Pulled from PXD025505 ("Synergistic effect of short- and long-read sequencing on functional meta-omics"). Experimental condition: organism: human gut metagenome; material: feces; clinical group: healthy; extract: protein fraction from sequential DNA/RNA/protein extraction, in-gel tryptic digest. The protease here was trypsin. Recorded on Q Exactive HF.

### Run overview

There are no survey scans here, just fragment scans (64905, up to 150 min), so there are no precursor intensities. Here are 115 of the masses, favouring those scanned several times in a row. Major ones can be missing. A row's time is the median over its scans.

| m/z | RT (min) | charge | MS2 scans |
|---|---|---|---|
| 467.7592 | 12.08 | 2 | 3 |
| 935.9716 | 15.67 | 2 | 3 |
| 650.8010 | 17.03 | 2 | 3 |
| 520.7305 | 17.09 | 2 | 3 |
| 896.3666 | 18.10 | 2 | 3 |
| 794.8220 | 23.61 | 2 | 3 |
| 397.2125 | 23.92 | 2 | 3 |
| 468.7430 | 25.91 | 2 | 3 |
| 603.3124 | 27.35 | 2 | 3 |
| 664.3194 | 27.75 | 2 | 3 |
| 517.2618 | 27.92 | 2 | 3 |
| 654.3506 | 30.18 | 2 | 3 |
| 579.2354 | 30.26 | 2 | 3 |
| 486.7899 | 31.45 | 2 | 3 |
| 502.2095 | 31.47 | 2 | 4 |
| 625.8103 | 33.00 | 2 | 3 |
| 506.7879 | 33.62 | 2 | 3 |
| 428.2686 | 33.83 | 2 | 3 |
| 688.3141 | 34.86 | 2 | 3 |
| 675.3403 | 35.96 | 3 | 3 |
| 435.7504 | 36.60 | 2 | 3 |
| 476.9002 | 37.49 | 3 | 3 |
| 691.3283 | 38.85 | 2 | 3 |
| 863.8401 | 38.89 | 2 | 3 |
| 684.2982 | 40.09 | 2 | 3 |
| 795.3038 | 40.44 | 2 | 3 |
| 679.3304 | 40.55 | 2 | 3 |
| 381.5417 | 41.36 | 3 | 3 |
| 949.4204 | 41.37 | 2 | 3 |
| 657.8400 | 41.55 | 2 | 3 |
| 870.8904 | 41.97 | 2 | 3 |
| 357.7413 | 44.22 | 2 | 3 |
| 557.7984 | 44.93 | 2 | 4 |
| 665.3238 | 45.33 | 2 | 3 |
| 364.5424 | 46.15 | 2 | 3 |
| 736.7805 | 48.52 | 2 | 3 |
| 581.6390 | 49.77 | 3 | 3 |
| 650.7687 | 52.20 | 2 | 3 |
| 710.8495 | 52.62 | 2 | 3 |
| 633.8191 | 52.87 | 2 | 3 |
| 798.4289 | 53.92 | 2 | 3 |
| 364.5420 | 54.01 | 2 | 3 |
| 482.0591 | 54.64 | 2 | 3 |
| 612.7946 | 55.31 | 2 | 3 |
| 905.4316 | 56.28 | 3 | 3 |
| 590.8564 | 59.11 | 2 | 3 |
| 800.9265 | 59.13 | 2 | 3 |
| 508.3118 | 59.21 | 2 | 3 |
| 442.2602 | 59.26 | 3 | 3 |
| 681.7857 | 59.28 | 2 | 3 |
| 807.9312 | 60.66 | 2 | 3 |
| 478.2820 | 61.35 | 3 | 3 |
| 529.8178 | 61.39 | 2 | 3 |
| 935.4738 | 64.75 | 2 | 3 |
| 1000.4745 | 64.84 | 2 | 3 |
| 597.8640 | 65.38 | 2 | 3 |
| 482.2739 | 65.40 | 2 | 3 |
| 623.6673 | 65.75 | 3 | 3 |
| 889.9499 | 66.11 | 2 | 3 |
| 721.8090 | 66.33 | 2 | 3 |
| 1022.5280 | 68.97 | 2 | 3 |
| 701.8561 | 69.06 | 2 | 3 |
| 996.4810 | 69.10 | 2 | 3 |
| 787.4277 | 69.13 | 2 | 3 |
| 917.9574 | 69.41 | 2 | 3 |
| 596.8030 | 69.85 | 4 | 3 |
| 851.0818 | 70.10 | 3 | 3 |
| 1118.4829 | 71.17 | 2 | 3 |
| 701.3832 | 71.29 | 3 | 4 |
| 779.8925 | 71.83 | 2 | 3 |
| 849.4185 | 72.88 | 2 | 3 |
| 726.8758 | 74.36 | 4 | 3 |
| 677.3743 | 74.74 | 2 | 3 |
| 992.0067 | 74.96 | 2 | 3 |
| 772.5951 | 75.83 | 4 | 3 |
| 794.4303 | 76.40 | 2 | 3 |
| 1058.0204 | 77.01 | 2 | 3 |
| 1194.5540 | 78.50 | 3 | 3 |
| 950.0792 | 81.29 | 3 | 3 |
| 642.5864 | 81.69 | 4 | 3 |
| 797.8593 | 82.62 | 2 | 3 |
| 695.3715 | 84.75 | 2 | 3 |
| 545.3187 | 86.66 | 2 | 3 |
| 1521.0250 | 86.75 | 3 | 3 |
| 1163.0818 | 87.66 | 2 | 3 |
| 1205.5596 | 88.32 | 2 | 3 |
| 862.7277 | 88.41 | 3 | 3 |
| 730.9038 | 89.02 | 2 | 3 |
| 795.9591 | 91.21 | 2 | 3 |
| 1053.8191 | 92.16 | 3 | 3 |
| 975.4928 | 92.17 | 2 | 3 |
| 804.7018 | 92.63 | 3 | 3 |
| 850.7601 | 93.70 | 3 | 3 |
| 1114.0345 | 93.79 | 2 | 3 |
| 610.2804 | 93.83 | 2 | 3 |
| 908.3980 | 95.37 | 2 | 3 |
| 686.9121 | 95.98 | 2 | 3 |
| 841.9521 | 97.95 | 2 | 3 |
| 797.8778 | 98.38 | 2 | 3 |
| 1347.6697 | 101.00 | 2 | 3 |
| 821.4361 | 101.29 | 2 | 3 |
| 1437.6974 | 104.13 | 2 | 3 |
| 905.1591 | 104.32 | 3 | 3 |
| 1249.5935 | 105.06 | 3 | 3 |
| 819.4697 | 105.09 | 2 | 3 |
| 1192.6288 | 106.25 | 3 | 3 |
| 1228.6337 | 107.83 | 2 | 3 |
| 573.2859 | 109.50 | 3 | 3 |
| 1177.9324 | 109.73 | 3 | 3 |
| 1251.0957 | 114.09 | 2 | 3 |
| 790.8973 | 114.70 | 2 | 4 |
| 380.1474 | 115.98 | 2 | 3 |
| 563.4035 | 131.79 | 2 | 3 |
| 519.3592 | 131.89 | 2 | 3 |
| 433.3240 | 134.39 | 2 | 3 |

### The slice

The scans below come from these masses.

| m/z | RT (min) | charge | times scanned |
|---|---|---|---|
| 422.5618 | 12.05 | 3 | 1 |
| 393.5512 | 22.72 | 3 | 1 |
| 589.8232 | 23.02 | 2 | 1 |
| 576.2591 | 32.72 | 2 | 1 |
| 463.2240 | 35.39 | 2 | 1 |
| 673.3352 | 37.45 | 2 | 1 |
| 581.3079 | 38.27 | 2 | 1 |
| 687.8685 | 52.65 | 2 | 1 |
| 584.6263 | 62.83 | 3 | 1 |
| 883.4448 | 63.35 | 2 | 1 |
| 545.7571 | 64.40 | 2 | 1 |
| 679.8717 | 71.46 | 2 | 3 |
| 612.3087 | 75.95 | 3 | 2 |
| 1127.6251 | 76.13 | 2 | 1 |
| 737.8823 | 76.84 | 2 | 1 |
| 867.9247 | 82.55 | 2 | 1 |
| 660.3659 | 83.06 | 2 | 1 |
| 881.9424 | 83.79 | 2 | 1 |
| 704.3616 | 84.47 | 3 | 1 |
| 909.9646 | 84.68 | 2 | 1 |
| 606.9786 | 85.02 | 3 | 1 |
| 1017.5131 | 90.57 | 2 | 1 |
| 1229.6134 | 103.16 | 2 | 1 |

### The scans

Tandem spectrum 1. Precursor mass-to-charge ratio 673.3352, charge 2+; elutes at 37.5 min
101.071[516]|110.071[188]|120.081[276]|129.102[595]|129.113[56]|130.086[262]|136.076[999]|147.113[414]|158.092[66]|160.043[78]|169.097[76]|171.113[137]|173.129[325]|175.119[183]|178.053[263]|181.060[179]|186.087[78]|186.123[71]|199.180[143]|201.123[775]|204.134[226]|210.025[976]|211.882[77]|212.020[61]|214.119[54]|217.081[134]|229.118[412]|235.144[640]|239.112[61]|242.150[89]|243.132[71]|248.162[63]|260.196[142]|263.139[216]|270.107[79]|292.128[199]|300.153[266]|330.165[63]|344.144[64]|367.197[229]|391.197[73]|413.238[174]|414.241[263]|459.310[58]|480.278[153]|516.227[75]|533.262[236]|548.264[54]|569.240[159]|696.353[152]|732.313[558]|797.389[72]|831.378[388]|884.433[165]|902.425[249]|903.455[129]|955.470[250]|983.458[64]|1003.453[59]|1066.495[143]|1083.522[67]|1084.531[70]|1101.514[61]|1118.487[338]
Ion assignments:
y1 +K: 147.113
y2 +G: 204.134
y3 +Y: 367.197
y4 +L: 480.278
y6 +SE: 696.353
y8 +ST: 884.433
y9 +A: 955.470
y10 +Q: 1083.522
b2 +VY: 263.139
b3 +Q: 391.197
y1-H2O: 129.102
y1-NH3: 130.086
y2-H2O: 186.123
y10-NH3: 1066.495
y10-H2O++: 533.262
a2: 235.144
int. SEL: 330.165
imm Q: 101.071
imm Y: 136.076
y10 isotope: 1084.531
Interpretation: VYQASTSELYGK
Conf.: very strong, 99%

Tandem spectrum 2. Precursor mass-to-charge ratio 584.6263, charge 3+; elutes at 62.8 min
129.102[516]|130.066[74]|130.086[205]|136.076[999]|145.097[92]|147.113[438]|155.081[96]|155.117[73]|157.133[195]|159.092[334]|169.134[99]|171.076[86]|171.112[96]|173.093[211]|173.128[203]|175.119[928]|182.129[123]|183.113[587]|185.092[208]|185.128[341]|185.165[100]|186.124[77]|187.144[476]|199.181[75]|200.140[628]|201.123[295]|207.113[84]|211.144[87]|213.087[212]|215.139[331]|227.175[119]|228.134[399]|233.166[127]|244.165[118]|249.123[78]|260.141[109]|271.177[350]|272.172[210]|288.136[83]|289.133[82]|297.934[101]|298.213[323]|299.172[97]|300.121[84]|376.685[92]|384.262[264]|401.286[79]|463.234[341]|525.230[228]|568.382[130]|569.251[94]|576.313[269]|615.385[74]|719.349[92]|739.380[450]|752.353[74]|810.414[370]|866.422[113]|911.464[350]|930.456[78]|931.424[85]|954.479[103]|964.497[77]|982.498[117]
Ion assignments:
y1 +K: 147.113
y4 +C(+57.02)GV: 463.234
y5 +L: 576.313
y6 +Y: 739.380
y7 +A: 810.414
y8 +T: 911.464
y9 +A: 982.498
b2 +QV: 228.134
y1-H2O: 129.102
y1-NH3: 130.086
y9-H2O: 964.497
b8-H2O: 752.353
a2: 200.140
int. PDS: 300.121
imm Y: 136.076
Interpretation: QVPDSAATATAYLC(+57.02)GVK
Conf.: very strong, 99%

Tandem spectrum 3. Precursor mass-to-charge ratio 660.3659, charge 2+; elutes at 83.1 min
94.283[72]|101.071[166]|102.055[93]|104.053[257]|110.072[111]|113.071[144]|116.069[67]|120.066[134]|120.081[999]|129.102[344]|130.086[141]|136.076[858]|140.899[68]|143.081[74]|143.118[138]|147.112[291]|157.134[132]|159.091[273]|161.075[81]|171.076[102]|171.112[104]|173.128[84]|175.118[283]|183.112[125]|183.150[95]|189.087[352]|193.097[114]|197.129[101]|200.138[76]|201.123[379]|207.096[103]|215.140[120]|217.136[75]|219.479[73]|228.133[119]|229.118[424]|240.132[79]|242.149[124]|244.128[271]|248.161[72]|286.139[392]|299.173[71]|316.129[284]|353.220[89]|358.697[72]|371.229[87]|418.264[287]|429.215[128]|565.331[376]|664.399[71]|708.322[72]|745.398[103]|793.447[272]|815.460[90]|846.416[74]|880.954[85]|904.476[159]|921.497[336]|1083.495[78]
Ion assignments:
y1 +K: 147.112
y2 +T: 248.161
y4 +GL: 418.264
y5 +F: 565.331
y6 +V: 664.399
y7 +E: 793.447
y8 +Q: 921.497
b2 +LD: 229.118
b3 +G: 286.139
y1-H2O: 129.102
y1-NH3: 130.086
y8-NH3: 904.476
a2: 201.123
int. GLQ: 299.173
imm Q: 101.071
imm E: 102.055
imm F: 120.081
Interpretation: LDGLQEVFGLTK
Conf.: very strong, 99%

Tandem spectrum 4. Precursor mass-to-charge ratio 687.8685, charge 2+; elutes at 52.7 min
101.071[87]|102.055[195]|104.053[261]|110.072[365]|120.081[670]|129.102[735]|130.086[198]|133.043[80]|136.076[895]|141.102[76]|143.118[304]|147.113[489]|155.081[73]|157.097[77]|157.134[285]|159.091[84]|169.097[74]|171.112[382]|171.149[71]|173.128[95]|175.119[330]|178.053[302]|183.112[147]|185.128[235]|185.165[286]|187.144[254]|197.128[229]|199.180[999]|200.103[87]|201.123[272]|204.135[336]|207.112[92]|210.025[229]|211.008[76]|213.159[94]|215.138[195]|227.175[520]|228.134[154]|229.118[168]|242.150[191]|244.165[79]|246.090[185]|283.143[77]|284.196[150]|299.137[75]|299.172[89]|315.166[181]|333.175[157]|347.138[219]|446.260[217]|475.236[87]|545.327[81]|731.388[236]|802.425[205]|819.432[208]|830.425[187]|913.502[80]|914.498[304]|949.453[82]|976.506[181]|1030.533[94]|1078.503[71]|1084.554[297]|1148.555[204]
Ion assignments:
y1 +K: 147.113
y2 +G: 204.135
y3 +E: 333.175
y4 +L: 446.260
y5 +V: 545.327
y7 +DA: 731.388
y8 +A: 802.425
y9 +M(+15.99): 949.453
y9++: 475.236
y12 +AGA: 1148.555
b2 +LI: 227.175
y1-H2O: 129.102
y1-NH3: 130.086
y3-H2O: 315.166
y12-CH4SO: 1084.554
a2: 199.180
int. AGA: 200.103
int. IAG: 242.150
int. AVL: 284.196
int. AGAM(+15.99): 347.138
imm E: 102.055
imm M: 104.053
Interpretation: LIAGAM(+15.99)ADAVLEGK
Conf.: very strong, 99%

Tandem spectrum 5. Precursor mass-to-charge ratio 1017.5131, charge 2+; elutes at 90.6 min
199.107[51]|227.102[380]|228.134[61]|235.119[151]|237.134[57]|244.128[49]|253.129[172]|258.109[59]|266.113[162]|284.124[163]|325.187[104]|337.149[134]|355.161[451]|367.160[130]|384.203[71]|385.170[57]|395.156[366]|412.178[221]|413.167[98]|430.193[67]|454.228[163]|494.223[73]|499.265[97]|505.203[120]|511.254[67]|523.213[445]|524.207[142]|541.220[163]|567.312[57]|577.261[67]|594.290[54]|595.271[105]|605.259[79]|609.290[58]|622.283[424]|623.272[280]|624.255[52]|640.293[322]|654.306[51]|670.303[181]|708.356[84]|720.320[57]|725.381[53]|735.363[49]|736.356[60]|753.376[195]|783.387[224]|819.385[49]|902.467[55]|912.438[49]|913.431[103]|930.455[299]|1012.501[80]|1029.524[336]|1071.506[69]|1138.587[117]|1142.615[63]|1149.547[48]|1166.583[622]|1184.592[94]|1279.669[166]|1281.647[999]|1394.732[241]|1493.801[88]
Ion assignments:
y2 +HP: 253.129
y4 +FV: 499.265
y9: 1071.506
y10 +I: 1184.592
y11 +P: 1281.647
y12 +I: 1394.732
y13 +V: 1493.801
b3 +EGP: 284.124
b4 +E: 413.167
b5 +Q: 541.220
b6 +V: 640.293
b7 +I: 753.376
y2-H2O: 235.119
y10-H2O: 1166.583
b3-H2O: 266.113
b4-H2O: 395.156
b5-H2O: 523.213
b6-H2O: 622.283
b6-NH3: 623.272
b7-H2O: 735.363
b7-NH3: 736.356
a4: 385.170
a7: 725.381
int. PE-CO: 199.107
int. PE: 227.102
int. QV: 228.134
int. VH: 237.134
int. EQ: 258.109
int. PIN: 325.187
int. PEQ-H2O: 337.149
int. PEQ: 355.161
int. FVH: 384.203
int. PEQV: 454.228
int. PEQVI: 567.312
int. PINSEE: 670.303
Interpretation: EGPEQVIPINSEELFVHP
Conf.: very strong, 99%

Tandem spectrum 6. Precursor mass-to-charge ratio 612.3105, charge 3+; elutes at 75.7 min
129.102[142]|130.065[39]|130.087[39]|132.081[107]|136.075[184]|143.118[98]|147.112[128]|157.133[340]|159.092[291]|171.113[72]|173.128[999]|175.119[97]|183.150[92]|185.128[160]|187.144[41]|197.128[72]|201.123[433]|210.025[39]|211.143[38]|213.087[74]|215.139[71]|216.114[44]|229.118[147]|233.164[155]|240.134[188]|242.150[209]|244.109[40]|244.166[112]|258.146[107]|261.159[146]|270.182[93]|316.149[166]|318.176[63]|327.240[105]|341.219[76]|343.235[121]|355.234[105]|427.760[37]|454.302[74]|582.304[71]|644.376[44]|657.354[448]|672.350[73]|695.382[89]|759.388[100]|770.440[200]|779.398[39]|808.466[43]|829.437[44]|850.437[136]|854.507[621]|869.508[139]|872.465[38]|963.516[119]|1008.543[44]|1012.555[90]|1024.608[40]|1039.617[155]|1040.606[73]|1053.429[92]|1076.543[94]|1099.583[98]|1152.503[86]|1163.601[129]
Ion assignments:
y1 +K: 147.112
y5: 672.350
y6 +S: 759.388
y7 +I: 872.465
y10 +SGF: 1163.601
y10++: 582.304
b2 +SI: 201.123
b3 +D: 316.149
b10: 1076.543
y1-H2O: 129.102
y1-NH3: 130.087
y3-CH4SO: 343.235
y6-CH4SO: 695.382
y7-CH4SO: 808.466
y9-CH4SO: 1012.555
y10-CH4SO: 1099.583
a2: 173.128
imm W: 159.092
Interpretation: SIDLGWSGFISHQM(+15.99)LK
Conf.: strong, 90%
Likely interfering peptide: AIGLVIPELNGK/2 at m/z 612.37, with b2 185.128, b3 242.150, y3 318.176, b4 355.234, b5 454.302, y6 657.354, y7 770.440, y8 869.508, y10 1039.617

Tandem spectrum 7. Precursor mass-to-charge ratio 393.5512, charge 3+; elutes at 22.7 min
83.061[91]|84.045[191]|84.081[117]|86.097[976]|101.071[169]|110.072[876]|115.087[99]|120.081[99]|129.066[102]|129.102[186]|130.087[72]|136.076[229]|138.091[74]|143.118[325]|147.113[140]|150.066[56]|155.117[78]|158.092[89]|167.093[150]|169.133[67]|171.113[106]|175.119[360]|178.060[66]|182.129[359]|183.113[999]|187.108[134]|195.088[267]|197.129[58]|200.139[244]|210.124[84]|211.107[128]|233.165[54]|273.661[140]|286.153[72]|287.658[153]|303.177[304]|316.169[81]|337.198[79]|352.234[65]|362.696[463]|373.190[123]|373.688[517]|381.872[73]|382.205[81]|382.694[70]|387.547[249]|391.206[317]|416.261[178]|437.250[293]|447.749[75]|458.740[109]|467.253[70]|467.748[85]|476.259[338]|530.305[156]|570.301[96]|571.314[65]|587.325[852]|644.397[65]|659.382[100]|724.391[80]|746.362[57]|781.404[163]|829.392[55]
Ion assignments:
y1 +R: 175.119
y3 +GA: 303.177
y4 +L: 416.261
y5 +N: 530.305
y6 +G: 587.325
y7 +H: 724.391
y7++: 362.696
y8 +G: 781.404
y8++: 391.206
y9++ +L: 447.749
y10++ +G: 476.259
b10++: 467.253
y1-NH3: 158.092
y3-NH3: 286.153
y6-NH3: 570.301
y8-NH3++: 382.694
y10-NH3++: 467.748
b2-H2O: 210.124
b2-NH3: 211.107
b5-H2O: 437.250
b6-H2O++: 287.658
b7-H2O++: 316.169
b8-NH3: 746.362
b8-H2O++: 373.190
b10-NH3++: 458.740
a1: 101.071
a2: 200.139
prec-H2O+++: 387.547
int. GA: 129.066
int. GL-CO: 143.118
int. GH-CO: 167.093
int. GL: 171.113
int. GH: 195.088
imm Q-NH3: 84.045
imm L/I: 86.097
imm H: 110.072
Interpretation: QVGLGHGNLGAR
Conf.: very strong, 99%

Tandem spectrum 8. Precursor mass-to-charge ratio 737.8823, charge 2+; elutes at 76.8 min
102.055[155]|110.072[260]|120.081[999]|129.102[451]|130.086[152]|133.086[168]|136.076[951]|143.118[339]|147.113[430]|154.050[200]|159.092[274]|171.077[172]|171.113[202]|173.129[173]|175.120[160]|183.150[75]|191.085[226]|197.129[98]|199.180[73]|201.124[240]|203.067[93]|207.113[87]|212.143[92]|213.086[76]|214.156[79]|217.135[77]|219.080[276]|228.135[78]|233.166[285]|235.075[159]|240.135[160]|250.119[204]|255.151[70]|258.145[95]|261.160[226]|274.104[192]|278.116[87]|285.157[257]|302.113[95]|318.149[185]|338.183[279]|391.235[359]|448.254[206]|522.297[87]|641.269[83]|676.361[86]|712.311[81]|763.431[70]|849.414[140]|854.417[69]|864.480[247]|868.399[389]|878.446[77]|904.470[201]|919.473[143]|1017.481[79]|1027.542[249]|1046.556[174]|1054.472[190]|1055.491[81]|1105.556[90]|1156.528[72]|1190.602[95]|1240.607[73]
Ion assignments:
y1 +K: 147.113
y4 +FEV: 522.297
y7 +GAI: 763.431
y8 +T: 864.480
y9 +Y: 1027.542
y10 +Y: 1190.602
b2 +GL: 171.113
b3 +N: 285.157
y1-H2O: 129.102
y1-NH3: 130.086
a2: 143.118
imm E: 102.055
imm F: 120.081
imm Y: 136.076
Interpretation: GLNYYTGAIFEVK
Conf.: very strong, 99%

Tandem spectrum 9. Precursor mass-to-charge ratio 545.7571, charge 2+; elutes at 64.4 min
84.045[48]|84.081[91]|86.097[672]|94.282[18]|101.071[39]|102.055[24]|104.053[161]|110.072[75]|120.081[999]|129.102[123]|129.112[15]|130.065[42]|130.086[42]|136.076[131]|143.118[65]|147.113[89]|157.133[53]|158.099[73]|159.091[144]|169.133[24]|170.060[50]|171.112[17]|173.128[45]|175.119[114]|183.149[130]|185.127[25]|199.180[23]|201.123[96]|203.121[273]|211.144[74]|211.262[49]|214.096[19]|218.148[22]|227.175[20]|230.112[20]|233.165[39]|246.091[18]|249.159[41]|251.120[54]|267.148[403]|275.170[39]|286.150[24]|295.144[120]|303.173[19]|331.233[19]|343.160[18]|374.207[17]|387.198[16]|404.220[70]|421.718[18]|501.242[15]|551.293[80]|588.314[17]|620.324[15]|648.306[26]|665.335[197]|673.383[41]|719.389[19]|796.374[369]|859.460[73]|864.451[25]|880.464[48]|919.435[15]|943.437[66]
Ion assignments:
y1 +R: 175.119
y2 +Q: 303.173
y3 +T: 404.220
y4 +F: 551.293
y5 +N: 665.335
y6 +M: 796.374
y7 +F: 943.437
b2 +FF: 295.144
y2-NH3: 286.150
y3-NH3: 387.198
y5-NH3: 648.306
a2: 267.148
int. TQ: 230.112
int. MN: 246.091
imm Q-NH3: 84.045
imm Q: 101.071
imm M: 104.053
imm F: 120.081
imm R: 129.112
Interpretation: FFMNFTQR
Conf.: strong, 90%

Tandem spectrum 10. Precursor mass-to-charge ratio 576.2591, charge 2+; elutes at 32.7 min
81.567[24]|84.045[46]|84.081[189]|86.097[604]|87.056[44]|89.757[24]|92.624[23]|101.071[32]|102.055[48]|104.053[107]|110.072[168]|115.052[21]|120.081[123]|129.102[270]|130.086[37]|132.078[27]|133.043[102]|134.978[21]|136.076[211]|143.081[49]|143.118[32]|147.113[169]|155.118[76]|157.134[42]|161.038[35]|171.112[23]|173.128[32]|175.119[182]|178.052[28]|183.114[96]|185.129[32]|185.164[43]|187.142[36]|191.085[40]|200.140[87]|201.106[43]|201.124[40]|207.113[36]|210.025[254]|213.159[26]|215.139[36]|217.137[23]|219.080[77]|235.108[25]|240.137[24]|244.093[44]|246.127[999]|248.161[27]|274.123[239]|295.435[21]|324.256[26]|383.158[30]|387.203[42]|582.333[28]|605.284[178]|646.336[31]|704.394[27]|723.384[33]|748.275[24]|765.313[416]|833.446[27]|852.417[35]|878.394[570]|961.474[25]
Ion assignments:
y1 +R: 175.119
y5: 605.284
y6 +C(+57.02): 765.313
y6++: 383.158
y7 +L: 878.394
b2 +C(+57.02)I: 274.123
b3 +L: 387.203
y6-NH3: 748.275
a1: 133.043
a2: 246.127
imm L/I: 86.097
imm N: 87.056
Interpretation: C(+57.02)ILC(+57.02)GNC(+57.02)VR
Conf.: weak, 55%

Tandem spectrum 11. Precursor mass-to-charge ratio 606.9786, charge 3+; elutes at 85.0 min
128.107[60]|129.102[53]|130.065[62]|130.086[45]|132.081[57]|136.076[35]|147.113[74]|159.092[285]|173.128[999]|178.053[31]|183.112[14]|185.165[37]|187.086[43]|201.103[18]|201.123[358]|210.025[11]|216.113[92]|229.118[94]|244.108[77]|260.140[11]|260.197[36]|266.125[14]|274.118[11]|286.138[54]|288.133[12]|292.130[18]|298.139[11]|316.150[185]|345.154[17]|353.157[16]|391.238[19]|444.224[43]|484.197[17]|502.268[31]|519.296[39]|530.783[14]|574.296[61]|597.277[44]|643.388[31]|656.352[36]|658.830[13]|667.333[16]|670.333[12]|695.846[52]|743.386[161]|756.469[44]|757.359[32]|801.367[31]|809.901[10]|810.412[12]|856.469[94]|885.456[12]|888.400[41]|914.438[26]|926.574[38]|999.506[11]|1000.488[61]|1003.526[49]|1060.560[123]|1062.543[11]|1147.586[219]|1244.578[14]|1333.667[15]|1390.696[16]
Compared with scan 6, this peptide measures about 16.00 Da lighter. The peaks in common include scan 6's b2, b3 and y1. Moved by the same mass, divided by the ion's charge: scan 6's y5 to 656.352, y6 to 743.386, y7 to 856.469, y10 to 1147.586, y10++ to 574.296.
Ion assignments:
y1 +K: 147.113
y2 +L: 260.197
y3 +M: 391.238
y4 +Q: 519.296
y5 +H: 656.352
y6 +S: 743.386
y7 +I: 856.469
y8 +F: 1003.526
y8++: 502.268
y9 +G: 1060.560
y9++: 530.783
y10 +S: 1147.586
y10++: 574.296
y11 +W: 1333.667
y11++: 667.333
y12 +G: 1390.696
y12++: 695.846
y14++ +DL: 809.901
b2 +SI: 201.123
b3 +D: 316.150
y1-H2O: 129.102
y1-NH3: 130.086
y11-NH3++: 658.830
b2-H2O: 183.112
b3-H2O: 298.139
a2: 173.128
int. GW-CO: 216.113
int. ID: 229.118
int. GW: 244.108
int. HQ: 266.125
int. WS: 274.118
int. DLG: 286.138
int. SGF: 292.130
int. SHQ: 353.157
int. LGWS: 444.224
int. SHQM: 484.197
imm W: 159.092
Interpretation: SIDLGWSGFISHQMLK
Conf.: very strong, 99%

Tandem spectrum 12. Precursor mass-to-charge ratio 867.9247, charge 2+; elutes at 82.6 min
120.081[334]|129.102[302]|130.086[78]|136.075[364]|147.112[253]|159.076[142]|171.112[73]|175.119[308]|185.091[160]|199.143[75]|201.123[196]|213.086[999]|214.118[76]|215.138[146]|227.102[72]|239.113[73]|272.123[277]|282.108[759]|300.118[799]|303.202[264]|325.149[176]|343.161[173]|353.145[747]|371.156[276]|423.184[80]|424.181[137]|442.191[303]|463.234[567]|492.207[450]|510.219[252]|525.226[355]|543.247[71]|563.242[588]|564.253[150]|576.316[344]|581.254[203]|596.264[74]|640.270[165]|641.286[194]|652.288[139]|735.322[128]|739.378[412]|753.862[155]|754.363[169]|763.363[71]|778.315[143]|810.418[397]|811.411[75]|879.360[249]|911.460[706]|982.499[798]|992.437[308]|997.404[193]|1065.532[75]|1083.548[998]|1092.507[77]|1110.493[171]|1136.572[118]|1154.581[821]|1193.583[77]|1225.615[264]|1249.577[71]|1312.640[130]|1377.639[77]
Relative to scan 2, the neutral mass is about 17.02 Da lighter. The peaks in common include scan 2's y1, y4, y5, y6, y7, y8 and y9.
Ion assignments:
y1 +K: 147.112
y3 +GV: 303.202
y4 +C(+57.02): 463.234
y5 +L: 576.316
y6 +Y: 739.378
y7 +A: 810.418
y8 +T: 911.460
y9 +A: 982.499
y10 +T: 1083.548
y11 +A: 1154.581
y12 +A: 1225.615
y13 +S: 1312.640
b4: 423.184
b5 +S: 510.219
b6 +A: 581.254
b7 +A: 652.288
y1-H2O: 129.102
y1-NH3: 130.086
y10-H2O: 1065.532
y11-H2O: 1136.572
y15-H2O++: 753.862
y15-NH3++: 754.363
b5-H2O: 492.207
b6-H2O: 563.242
b8-H2O: 735.322
int. SA: 159.076
int. PD-CO: 185.091
int. PD: 213.086
int. PDS-H2O: 282.108
int. PDS: 300.118
int. PDSA: 371.156
int. PDSAA: 442.191
imm Y: 136.075
Interpretation: (-17.03)-QVPDSAATATAYLC(+57.02)GVK
Conf.: very strong, 99%

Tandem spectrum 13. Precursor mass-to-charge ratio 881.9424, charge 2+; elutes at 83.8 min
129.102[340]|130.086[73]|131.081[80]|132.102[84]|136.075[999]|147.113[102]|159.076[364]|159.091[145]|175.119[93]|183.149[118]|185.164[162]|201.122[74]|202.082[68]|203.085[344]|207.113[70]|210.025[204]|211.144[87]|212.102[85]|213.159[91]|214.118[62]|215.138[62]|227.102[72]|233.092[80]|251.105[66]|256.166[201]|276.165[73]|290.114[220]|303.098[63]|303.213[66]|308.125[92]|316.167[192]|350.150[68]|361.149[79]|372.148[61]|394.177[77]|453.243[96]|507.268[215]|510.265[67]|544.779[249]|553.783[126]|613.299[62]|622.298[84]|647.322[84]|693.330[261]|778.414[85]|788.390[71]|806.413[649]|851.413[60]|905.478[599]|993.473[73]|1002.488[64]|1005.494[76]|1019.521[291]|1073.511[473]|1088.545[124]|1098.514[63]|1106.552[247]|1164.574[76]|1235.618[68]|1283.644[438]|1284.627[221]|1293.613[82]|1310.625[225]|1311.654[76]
Ion assignments:
y1 +L: 132.102
y4 +YSA: 453.243
y5 +G: 510.265
b4: 394.177
b5 +I: 507.268
b6 +D: 622.298
b7 +A: 693.330
b8 +L: 806.413
b9 +V: 905.478
b10 +N: 1019.521
b11 +S: 1106.552
b11++: 553.783
b13 +FG: 1310.625
b8-H2O: 788.390
b10-NH3: 1002.488
b11-H2O: 1088.545
b11-H2O++: 544.779
b12-H2O: 1235.618
b13-NH3: 1293.613
b13-NH3++: 647.322
a8: 778.414
int. SA-CO: 131.081
int. SA: 159.076
int. LV-CO: 185.164
int. NS: 202.082
int. LV: 213.159
int. VN: 214.118
int. GYS-H2O: 290.114
int. GYS: 308.125
imm Y: 136.075
Interpretation: AGQHIDALVNSFGYSAL
Conf.: very strong, 99%

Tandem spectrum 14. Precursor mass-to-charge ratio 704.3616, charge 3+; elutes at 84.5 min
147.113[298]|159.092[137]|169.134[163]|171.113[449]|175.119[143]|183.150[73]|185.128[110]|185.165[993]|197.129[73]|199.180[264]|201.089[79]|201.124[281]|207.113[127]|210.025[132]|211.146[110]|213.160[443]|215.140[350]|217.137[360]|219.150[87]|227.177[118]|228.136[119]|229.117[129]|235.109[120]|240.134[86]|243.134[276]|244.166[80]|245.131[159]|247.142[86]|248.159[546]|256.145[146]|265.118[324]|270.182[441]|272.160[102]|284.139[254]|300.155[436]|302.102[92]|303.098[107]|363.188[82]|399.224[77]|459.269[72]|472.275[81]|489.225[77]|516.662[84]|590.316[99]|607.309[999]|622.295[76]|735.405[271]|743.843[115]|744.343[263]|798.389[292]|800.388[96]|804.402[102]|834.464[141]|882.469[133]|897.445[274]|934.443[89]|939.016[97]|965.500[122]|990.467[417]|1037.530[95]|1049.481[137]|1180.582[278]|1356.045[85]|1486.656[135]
Ion assignments:
y1 +K: 147.113
y2 +T: 248.159
y3 +D: 363.188
y5 +PF: 607.309
y6 +K: 735.405
y7 +V: 834.464
y8 +M: 965.500
y10++ +DY: 622.295
y13++ +GAD: 743.843
y14++ +L: 800.388
b2 +VL: 213.160
b3 +G: 270.182
a2: 185.165
int. GLE: 300.155
Interpretation: VLGLELGADDYMVKPFDTK
Conf.: very strong, 99%

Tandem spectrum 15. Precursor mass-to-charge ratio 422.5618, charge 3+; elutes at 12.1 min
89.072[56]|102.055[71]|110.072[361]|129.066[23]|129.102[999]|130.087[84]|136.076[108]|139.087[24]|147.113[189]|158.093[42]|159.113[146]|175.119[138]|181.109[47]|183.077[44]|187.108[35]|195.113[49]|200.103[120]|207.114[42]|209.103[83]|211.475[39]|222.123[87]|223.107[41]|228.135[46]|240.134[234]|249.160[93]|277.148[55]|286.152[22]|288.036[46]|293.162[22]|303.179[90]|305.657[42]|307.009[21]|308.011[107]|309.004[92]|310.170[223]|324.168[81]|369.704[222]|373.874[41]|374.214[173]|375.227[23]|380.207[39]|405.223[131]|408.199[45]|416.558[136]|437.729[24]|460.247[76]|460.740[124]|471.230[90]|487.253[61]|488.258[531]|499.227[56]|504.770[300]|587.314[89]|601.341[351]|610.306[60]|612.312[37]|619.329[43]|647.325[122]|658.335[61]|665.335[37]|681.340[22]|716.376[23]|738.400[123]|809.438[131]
Ion assignments:
y1 +R: 175.119
y3 +GA: 303.179
y4 +A: 374.214
y5 +N: 488.258
y6 +I: 601.341
y7 +H: 738.400
y7++: 369.704
y8 +A: 809.438
y8++: 405.223
y10++ +AQ: 504.770
b6: 665.335
y1-NH3: 158.093
y3-NH3: 286.152
y5-NH3: 471.230
y9-NH3++: 460.740
b2-H2O: 240.134
b6-H2O: 647.325
b6-H2O++: 324.168
b8-H2O++: 437.729
a1: 102.055
prec-H2O+++: 416.558
int. AG: 129.066
int. AH-CO: 181.109
int. AQ: 200.103
int. AH: 209.103
int. IN: 228.135
int. AQAH: 408.199
imm H: 110.072
Interpretation: EKAQAHINAGAR
Conf.: very strong, 99%

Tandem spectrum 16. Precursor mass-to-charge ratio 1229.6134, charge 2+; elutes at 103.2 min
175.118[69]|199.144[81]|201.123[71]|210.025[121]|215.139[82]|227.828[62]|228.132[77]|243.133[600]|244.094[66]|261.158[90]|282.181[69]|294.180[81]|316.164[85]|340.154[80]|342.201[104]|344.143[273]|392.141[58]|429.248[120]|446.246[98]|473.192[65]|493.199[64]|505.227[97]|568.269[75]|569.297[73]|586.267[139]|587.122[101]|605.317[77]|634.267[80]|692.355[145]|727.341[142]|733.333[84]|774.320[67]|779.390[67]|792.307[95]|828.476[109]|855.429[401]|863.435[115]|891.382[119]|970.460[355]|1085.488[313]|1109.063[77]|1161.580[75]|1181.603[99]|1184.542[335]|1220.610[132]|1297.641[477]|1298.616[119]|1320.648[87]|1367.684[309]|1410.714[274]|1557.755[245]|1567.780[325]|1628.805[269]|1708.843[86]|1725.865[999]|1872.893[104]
Ion assignments:
y2 +FK: 294.180
y6: 727.341
y7 +K: 855.429
y8 +D: 970.460
y9 +D: 1085.488
y10 +V: 1184.542
y11 +L: 1297.641
y12 +I: 1410.714
y13 +F: 1557.755
y13++: 779.390
y14 +A: 1628.805
y15 +P: 1725.865
y15++: 863.435
b2 +IE: 243.133
b3 +V: 342.201
b5 +ED: 586.267
b6 +F: 733.333
b10: 1161.580
y15-NH3: 1708.843
b5-H2O: 568.269
a2: 215.139
prec-H2O++: 1220.610
int. FI: 261.158
int. FPA: 316.164
int. VED: 344.143
int. EDF: 392.141
int. PAFI: 429.248
Interpretation: IEVEDFPAFILVDDKGNDFFK
Conf.: very strong, 99%

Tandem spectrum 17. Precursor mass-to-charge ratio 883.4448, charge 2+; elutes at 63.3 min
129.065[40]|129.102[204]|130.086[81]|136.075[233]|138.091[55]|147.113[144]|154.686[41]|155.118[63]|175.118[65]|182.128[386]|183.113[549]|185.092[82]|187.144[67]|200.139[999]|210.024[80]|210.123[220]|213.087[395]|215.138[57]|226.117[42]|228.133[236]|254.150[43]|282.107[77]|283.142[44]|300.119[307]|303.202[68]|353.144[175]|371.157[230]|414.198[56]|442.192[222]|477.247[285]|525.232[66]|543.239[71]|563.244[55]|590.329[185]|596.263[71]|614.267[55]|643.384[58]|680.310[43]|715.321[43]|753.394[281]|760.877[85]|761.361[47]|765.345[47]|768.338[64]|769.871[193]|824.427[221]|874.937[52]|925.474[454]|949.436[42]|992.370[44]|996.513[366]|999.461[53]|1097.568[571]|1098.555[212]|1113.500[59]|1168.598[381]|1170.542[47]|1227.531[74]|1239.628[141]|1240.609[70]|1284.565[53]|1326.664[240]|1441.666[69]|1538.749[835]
Compared with scan 2, this peptide measures about 14.02 Da heavier. Recurring here: scan 2's b2 and y1. Shifted by that mass: that scan's y4 to 477.247, y5 to 590.329, y6 to 753.394, y7 to 824.427, y8 to 925.474.
Ion assignments:
y1 +K: 147.113
y3 +GV: 303.202
y4 +C(+71.04): 477.247
y5 +L: 590.329
y6 +Y: 753.394
y7 +A: 824.427
y8 +T: 925.474
y9 +A: 996.513
y10 +T: 1097.568
y11 +A: 1168.598
y12 +A: 1239.628
y13 +S: 1326.664
y15 +PD: 1538.749
y15++: 769.871
b2 +QV: 228.133
y1-H2O: 129.102
y1-NH3: 130.086
y15-H2O++: 760.877
y15-NH3++: 761.361
b2-H2O: 210.123
a2: 200.139
prec-NH3++: 874.937
int. PD-CO: 185.092
int. PD: 213.087
int. PDS-H2O: 282.107
int. PDS: 300.119
int. PDSA: 371.157
int. PDSAA: 442.192
int. PDSAAT: 543.239
imm Y: 136.075
Interpretation: QVPDSAATATAYLC(+71.04)GVK
Conf.: strong, 90%

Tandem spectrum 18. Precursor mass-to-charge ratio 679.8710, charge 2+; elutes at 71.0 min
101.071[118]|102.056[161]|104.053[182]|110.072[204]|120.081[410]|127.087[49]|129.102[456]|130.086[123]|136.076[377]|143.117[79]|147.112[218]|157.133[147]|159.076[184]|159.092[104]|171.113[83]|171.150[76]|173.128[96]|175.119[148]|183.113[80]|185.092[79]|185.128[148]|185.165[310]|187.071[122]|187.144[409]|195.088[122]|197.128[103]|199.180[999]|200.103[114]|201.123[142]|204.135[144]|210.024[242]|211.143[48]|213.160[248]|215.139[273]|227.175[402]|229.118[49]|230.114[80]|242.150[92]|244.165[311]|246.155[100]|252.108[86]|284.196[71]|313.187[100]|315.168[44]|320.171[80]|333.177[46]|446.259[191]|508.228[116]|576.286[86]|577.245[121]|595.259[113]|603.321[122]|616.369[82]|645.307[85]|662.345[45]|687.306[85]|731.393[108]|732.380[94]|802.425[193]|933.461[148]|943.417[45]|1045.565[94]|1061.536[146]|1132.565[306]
Against scan 4, the neutral mass is about 16.00 Da lighter. The peaks in common include that scan's b2, y1, y2, y3, y4, y7 and y8. Moved by the same mass: scan 4's y9 to 933.461, y12 to 1132.565.
Ion assignments:
y1 +K: 147.112
y2 +G: 204.135
y3 +E: 333.177
y4 +L: 446.259
y6 +AV: 616.369
y7 +D: 731.393
y8 +A: 802.425
y9 +M: 933.461
y11 +GA: 1061.536
y12 +A: 1132.565
b2 +LI: 227.175
y1-H2O: 129.102
y1-NH3: 130.086
y3-H2O: 315.168
a2: 199.180
int. AGA: 200.103
int. IAG: 242.150
int. AVL: 284.196
int. IAGA: 313.187
imm E: 102.056
imm M: 104.053
Interpretation: LIAGAMADAVLEGK
Conf.: very strong, 99%

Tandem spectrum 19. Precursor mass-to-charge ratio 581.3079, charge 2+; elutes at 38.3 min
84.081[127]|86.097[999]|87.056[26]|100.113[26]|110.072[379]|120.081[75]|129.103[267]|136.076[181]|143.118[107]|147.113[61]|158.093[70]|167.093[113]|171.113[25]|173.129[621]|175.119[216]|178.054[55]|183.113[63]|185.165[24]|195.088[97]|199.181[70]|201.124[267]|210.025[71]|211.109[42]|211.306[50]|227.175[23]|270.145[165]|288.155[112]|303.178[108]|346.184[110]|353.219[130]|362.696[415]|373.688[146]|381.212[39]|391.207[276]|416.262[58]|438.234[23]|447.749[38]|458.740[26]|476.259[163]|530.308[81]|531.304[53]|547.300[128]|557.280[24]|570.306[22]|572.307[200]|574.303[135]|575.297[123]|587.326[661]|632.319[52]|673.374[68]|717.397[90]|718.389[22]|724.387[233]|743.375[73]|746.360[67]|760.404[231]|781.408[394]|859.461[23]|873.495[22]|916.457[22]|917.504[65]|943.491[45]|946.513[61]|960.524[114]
Compared with scan 7, this peptide measures about 17.03 Da lighter. The peaks in common include scan 7's y5, y6, y7, y7++, y8, y8++, y9++ and y10++. Moved by the same mass, divided by the ion's charge: scan 7's b10++ to 458.740.
Ion assignments:
y1 +R: 175.119
y3 +GA: 303.178
y4 +L: 416.262
y5 +N: 530.308
y6 +G: 587.326
y7 +H: 724.387
y7++: 362.696
y8 +G: 781.408
y8++: 391.207
y9++ +L: 447.749
y10++ +G: 476.259
b2 +(-17.03)-QV: 211.109
b4 +GL: 381.212
b5 +G: 438.234
b6 +H: 575.297
b6++: 288.155
b7 +G: 632.319
b8 +N: 746.360
b8++: 373.688
b10 +LG: 916.457
b10++: 458.740
y1-NH3: 158.093
y6-NH3: 570.306
b6-H2O: 557.280
a2: 183.113
a4: 353.219
a6: 547.300
prec-H2O++: 572.307
int. GL-CO: 143.118
int. GH-CO: 167.093
int. GL: 171.113
int. GH: 195.088
imm L/I: 86.097
imm N: 87.056
imm H: 110.072
Interpretation: (-17.03)-QVGLGHGNLGAR
Conf.: very strong, 99%

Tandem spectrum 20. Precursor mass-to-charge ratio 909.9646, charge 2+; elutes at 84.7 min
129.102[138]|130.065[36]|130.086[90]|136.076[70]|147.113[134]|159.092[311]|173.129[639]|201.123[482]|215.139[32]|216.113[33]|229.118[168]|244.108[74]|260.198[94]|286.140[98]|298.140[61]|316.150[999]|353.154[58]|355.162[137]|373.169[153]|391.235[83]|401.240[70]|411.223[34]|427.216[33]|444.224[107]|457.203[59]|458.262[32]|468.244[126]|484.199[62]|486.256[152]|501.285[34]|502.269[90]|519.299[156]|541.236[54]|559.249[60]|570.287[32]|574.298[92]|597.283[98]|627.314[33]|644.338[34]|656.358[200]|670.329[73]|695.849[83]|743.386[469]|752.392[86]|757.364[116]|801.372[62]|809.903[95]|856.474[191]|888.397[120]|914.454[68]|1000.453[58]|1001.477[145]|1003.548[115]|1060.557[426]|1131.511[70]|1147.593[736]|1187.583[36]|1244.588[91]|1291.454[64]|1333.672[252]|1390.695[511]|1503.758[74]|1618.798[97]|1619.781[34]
Same neutral mass as scan 11, at another charge and at about the same time. The peaks in common include that scan's y8++, y9, y10, y10++, y11, y12, y12++ and y14++.
Ion assignments:
y1 +K: 147.113
y2 +L: 260.198
y3 +M: 391.235
y4 +Q: 519.299
y5 +H: 656.358
y6 +S: 743.386
y7 +I: 856.474
y8 +F: 1003.548
y8++: 502.269
y9 +G: 1060.557
y10 +S: 1147.593
y10++: 574.298
y11 +W: 1333.672
y12 +G: 1390.695
y12++: 695.849
y13 +L: 1503.758
y13++: 752.392
y14 +D: 1618.798
y14++: 809.903
b2 +SI: 201.123
b3 +D: 316.150
b5 +LG: 486.256
y1-H2O: 129.102
y1-NH3: 130.086
y4-H2O: 501.285
b3-H2O: 298.140
b4-H2O: 411.223
b5-H2O: 468.244
a2: 173.129
a5: 458.262
int. GW-CO: 216.113
int. ID: 229.118
int. GW: 244.108
int. DLG: 286.140
int. SHQ: 353.154
int. LGWS: 444.224
int. SHQM: 484.199
imm W: 159.092
Interpretation: SIDLGWSGFISHQMLK
Conf.: very strong, 99%

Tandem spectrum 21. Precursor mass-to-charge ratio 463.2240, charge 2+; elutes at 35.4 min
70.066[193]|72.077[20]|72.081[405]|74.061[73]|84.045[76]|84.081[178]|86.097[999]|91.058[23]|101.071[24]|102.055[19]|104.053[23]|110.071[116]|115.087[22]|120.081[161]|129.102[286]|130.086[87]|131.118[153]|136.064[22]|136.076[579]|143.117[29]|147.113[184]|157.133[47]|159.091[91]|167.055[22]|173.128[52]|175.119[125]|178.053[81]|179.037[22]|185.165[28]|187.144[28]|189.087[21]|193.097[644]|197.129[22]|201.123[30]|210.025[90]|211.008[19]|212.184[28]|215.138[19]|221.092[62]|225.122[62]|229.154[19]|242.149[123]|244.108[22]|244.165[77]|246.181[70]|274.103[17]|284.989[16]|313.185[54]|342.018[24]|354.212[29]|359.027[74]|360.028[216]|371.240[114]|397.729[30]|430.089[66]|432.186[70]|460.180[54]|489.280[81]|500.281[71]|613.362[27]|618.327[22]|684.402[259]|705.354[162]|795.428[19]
Ion assignments:
y1 +K: 147.113
y2 +V: 246.181
y4 +GW: 489.280
y5 +E: 618.327
y6 +S: 705.354
b2 +GY: 221.092
y1-H2O: 129.102
y1-NH3: 130.086
y2-NH3: 229.154
a2: 193.097
int. SEG: 274.103
int. SEGW: 460.180
imm V: 72.081
imm E-H2O: 84.045
imm K-NH3: 84.081
imm E: 102.055
imm Y: 136.076
imm W: 159.091
Interpretation: GYSEGWVK
Conf.: very strong, 98%

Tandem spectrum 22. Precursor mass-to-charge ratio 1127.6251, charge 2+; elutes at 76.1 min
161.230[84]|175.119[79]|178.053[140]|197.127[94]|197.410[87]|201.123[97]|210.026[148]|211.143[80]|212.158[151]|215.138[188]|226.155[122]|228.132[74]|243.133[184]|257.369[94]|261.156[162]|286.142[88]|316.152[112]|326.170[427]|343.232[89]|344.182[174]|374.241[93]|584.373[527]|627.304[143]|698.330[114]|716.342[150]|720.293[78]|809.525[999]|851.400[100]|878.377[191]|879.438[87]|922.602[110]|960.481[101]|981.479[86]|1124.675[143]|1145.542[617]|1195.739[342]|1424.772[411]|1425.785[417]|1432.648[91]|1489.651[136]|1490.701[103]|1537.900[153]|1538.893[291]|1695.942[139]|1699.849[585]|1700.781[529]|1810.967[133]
Ion assignments:
y2 +NK: 261.156
y3 +L: 374.241
y5 +PI: 584.373
y7 +PK: 809.525
y8 +L: 922.602
y11 +ATT: 1195.739
y14 +LND: 1537.900
y16 +SA: 1695.942
y17 +D: 1810.967
b2 +EI: 243.133
b3 +T: 344.182
b7: 716.342
b3-H2O: 326.170
b6-H2O: 627.304
b7-H2O: 698.330
a2: 215.138
int. TV: 201.123
int. LP: 211.143
int. PK: 226.155
int. LN: 228.132
int. TVD: 316.152
y14 isotope: 1538.893
Interpretation: EITVDSALNDATTLPKPILNK as its M+1 isotope
Conf.: very strong, 98%

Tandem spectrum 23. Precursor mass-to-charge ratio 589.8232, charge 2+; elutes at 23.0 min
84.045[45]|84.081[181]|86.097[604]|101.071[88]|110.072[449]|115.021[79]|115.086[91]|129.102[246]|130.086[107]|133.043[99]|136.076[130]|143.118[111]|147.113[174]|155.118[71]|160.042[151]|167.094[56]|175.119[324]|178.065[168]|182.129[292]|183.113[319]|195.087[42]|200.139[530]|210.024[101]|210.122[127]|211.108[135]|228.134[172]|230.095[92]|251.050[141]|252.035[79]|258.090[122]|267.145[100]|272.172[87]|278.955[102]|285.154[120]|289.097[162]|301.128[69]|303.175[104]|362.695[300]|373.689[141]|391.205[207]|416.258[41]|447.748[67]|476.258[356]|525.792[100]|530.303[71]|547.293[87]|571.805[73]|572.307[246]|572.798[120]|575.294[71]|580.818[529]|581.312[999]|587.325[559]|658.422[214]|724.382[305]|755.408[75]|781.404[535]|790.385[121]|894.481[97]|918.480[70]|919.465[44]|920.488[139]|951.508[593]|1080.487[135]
Same neutral mass as scan 7, at another charge and at about the same time. Shared peaks include scan 7's y5, y6, y7, y7++, y8, y8++, y9++ and y10++.
Ion assignments:
y1 +R: 175.119
y3 +GA: 303.175
y4 +L: 416.258
y5 +N: 530.303
y6 +G: 587.325
y7 +H: 724.382
y7++: 362.695
y8 +G: 781.404
y8++: 391.205
y9 +L: 894.481
y9++: 447.748
y10 +G: 951.508
y10++: 476.258
y11++ +V: 525.792
b2 +QV: 228.134
b3 +G: 285.154
b2-H2O: 210.122
b2-NH3: 211.108
b3-H2O: 267.145
b6-NH3: 575.294
a1: 101.071
a2: 200.139
prec-H2O++: 580.818
prec-NH3++: 581.312
int. GH-CO: 167.094
int. GH: 195.087
imm Q-NH3: 84.045
imm L/I: 86.097
imm H: 110.072
Interpretation: QVGLGHGNLGAR
Conf.: very strong, 99%

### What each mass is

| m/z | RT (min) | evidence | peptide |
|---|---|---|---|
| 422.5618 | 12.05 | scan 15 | EKAQAHINAGAR |
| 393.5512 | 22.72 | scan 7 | QVGLGHGNLGAR |
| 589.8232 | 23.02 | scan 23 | QVGLGHGNLGAR |
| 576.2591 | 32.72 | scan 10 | C(+57.02)ILC(+57.02)GNC(+57.02)VR (uncertain) |
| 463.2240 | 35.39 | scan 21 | GYSEGWVK |
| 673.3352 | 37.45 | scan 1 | VYQASTSELYGK |
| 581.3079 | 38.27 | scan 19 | (-17.03)-QVGLGHGNLGAR |
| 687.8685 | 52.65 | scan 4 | LIAGAM(+15.99)ADAVLEGK |
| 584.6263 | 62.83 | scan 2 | QVPDSAATATAYLC(+57.02)GVK |
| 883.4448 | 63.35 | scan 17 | QVPDSAATATAYLC(+71.04)GVK |
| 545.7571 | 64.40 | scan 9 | FFMNFTQR |
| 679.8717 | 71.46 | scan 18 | LIAGAMADAVLEGK |
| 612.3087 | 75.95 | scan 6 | SIDLGWSGFISHQM(+15.99)LK |
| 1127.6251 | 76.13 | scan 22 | EITVDSALNDATTLPKPILNK as its M+1 isotope |
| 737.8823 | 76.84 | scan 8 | GLNYYTGAIFEVK |
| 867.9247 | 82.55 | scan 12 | (-17.03)-QVPDSAATATAYLC(+57.02)GVK |
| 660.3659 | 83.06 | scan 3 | LDGLQEVFGLTK |
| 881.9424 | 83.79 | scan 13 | AGQHIDALVNSFGYSAL |
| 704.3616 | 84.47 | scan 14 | VLGLELGADDYMVKPFDTK |
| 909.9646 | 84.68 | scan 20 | SIDLGWSGFISHQMLK |
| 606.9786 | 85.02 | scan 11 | SIDLGWSGFISHQMLK |
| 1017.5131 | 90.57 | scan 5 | EGPEQVIPINSEELFVHP |
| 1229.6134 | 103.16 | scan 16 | IEVEDFPAFILVDDKGNDFFK |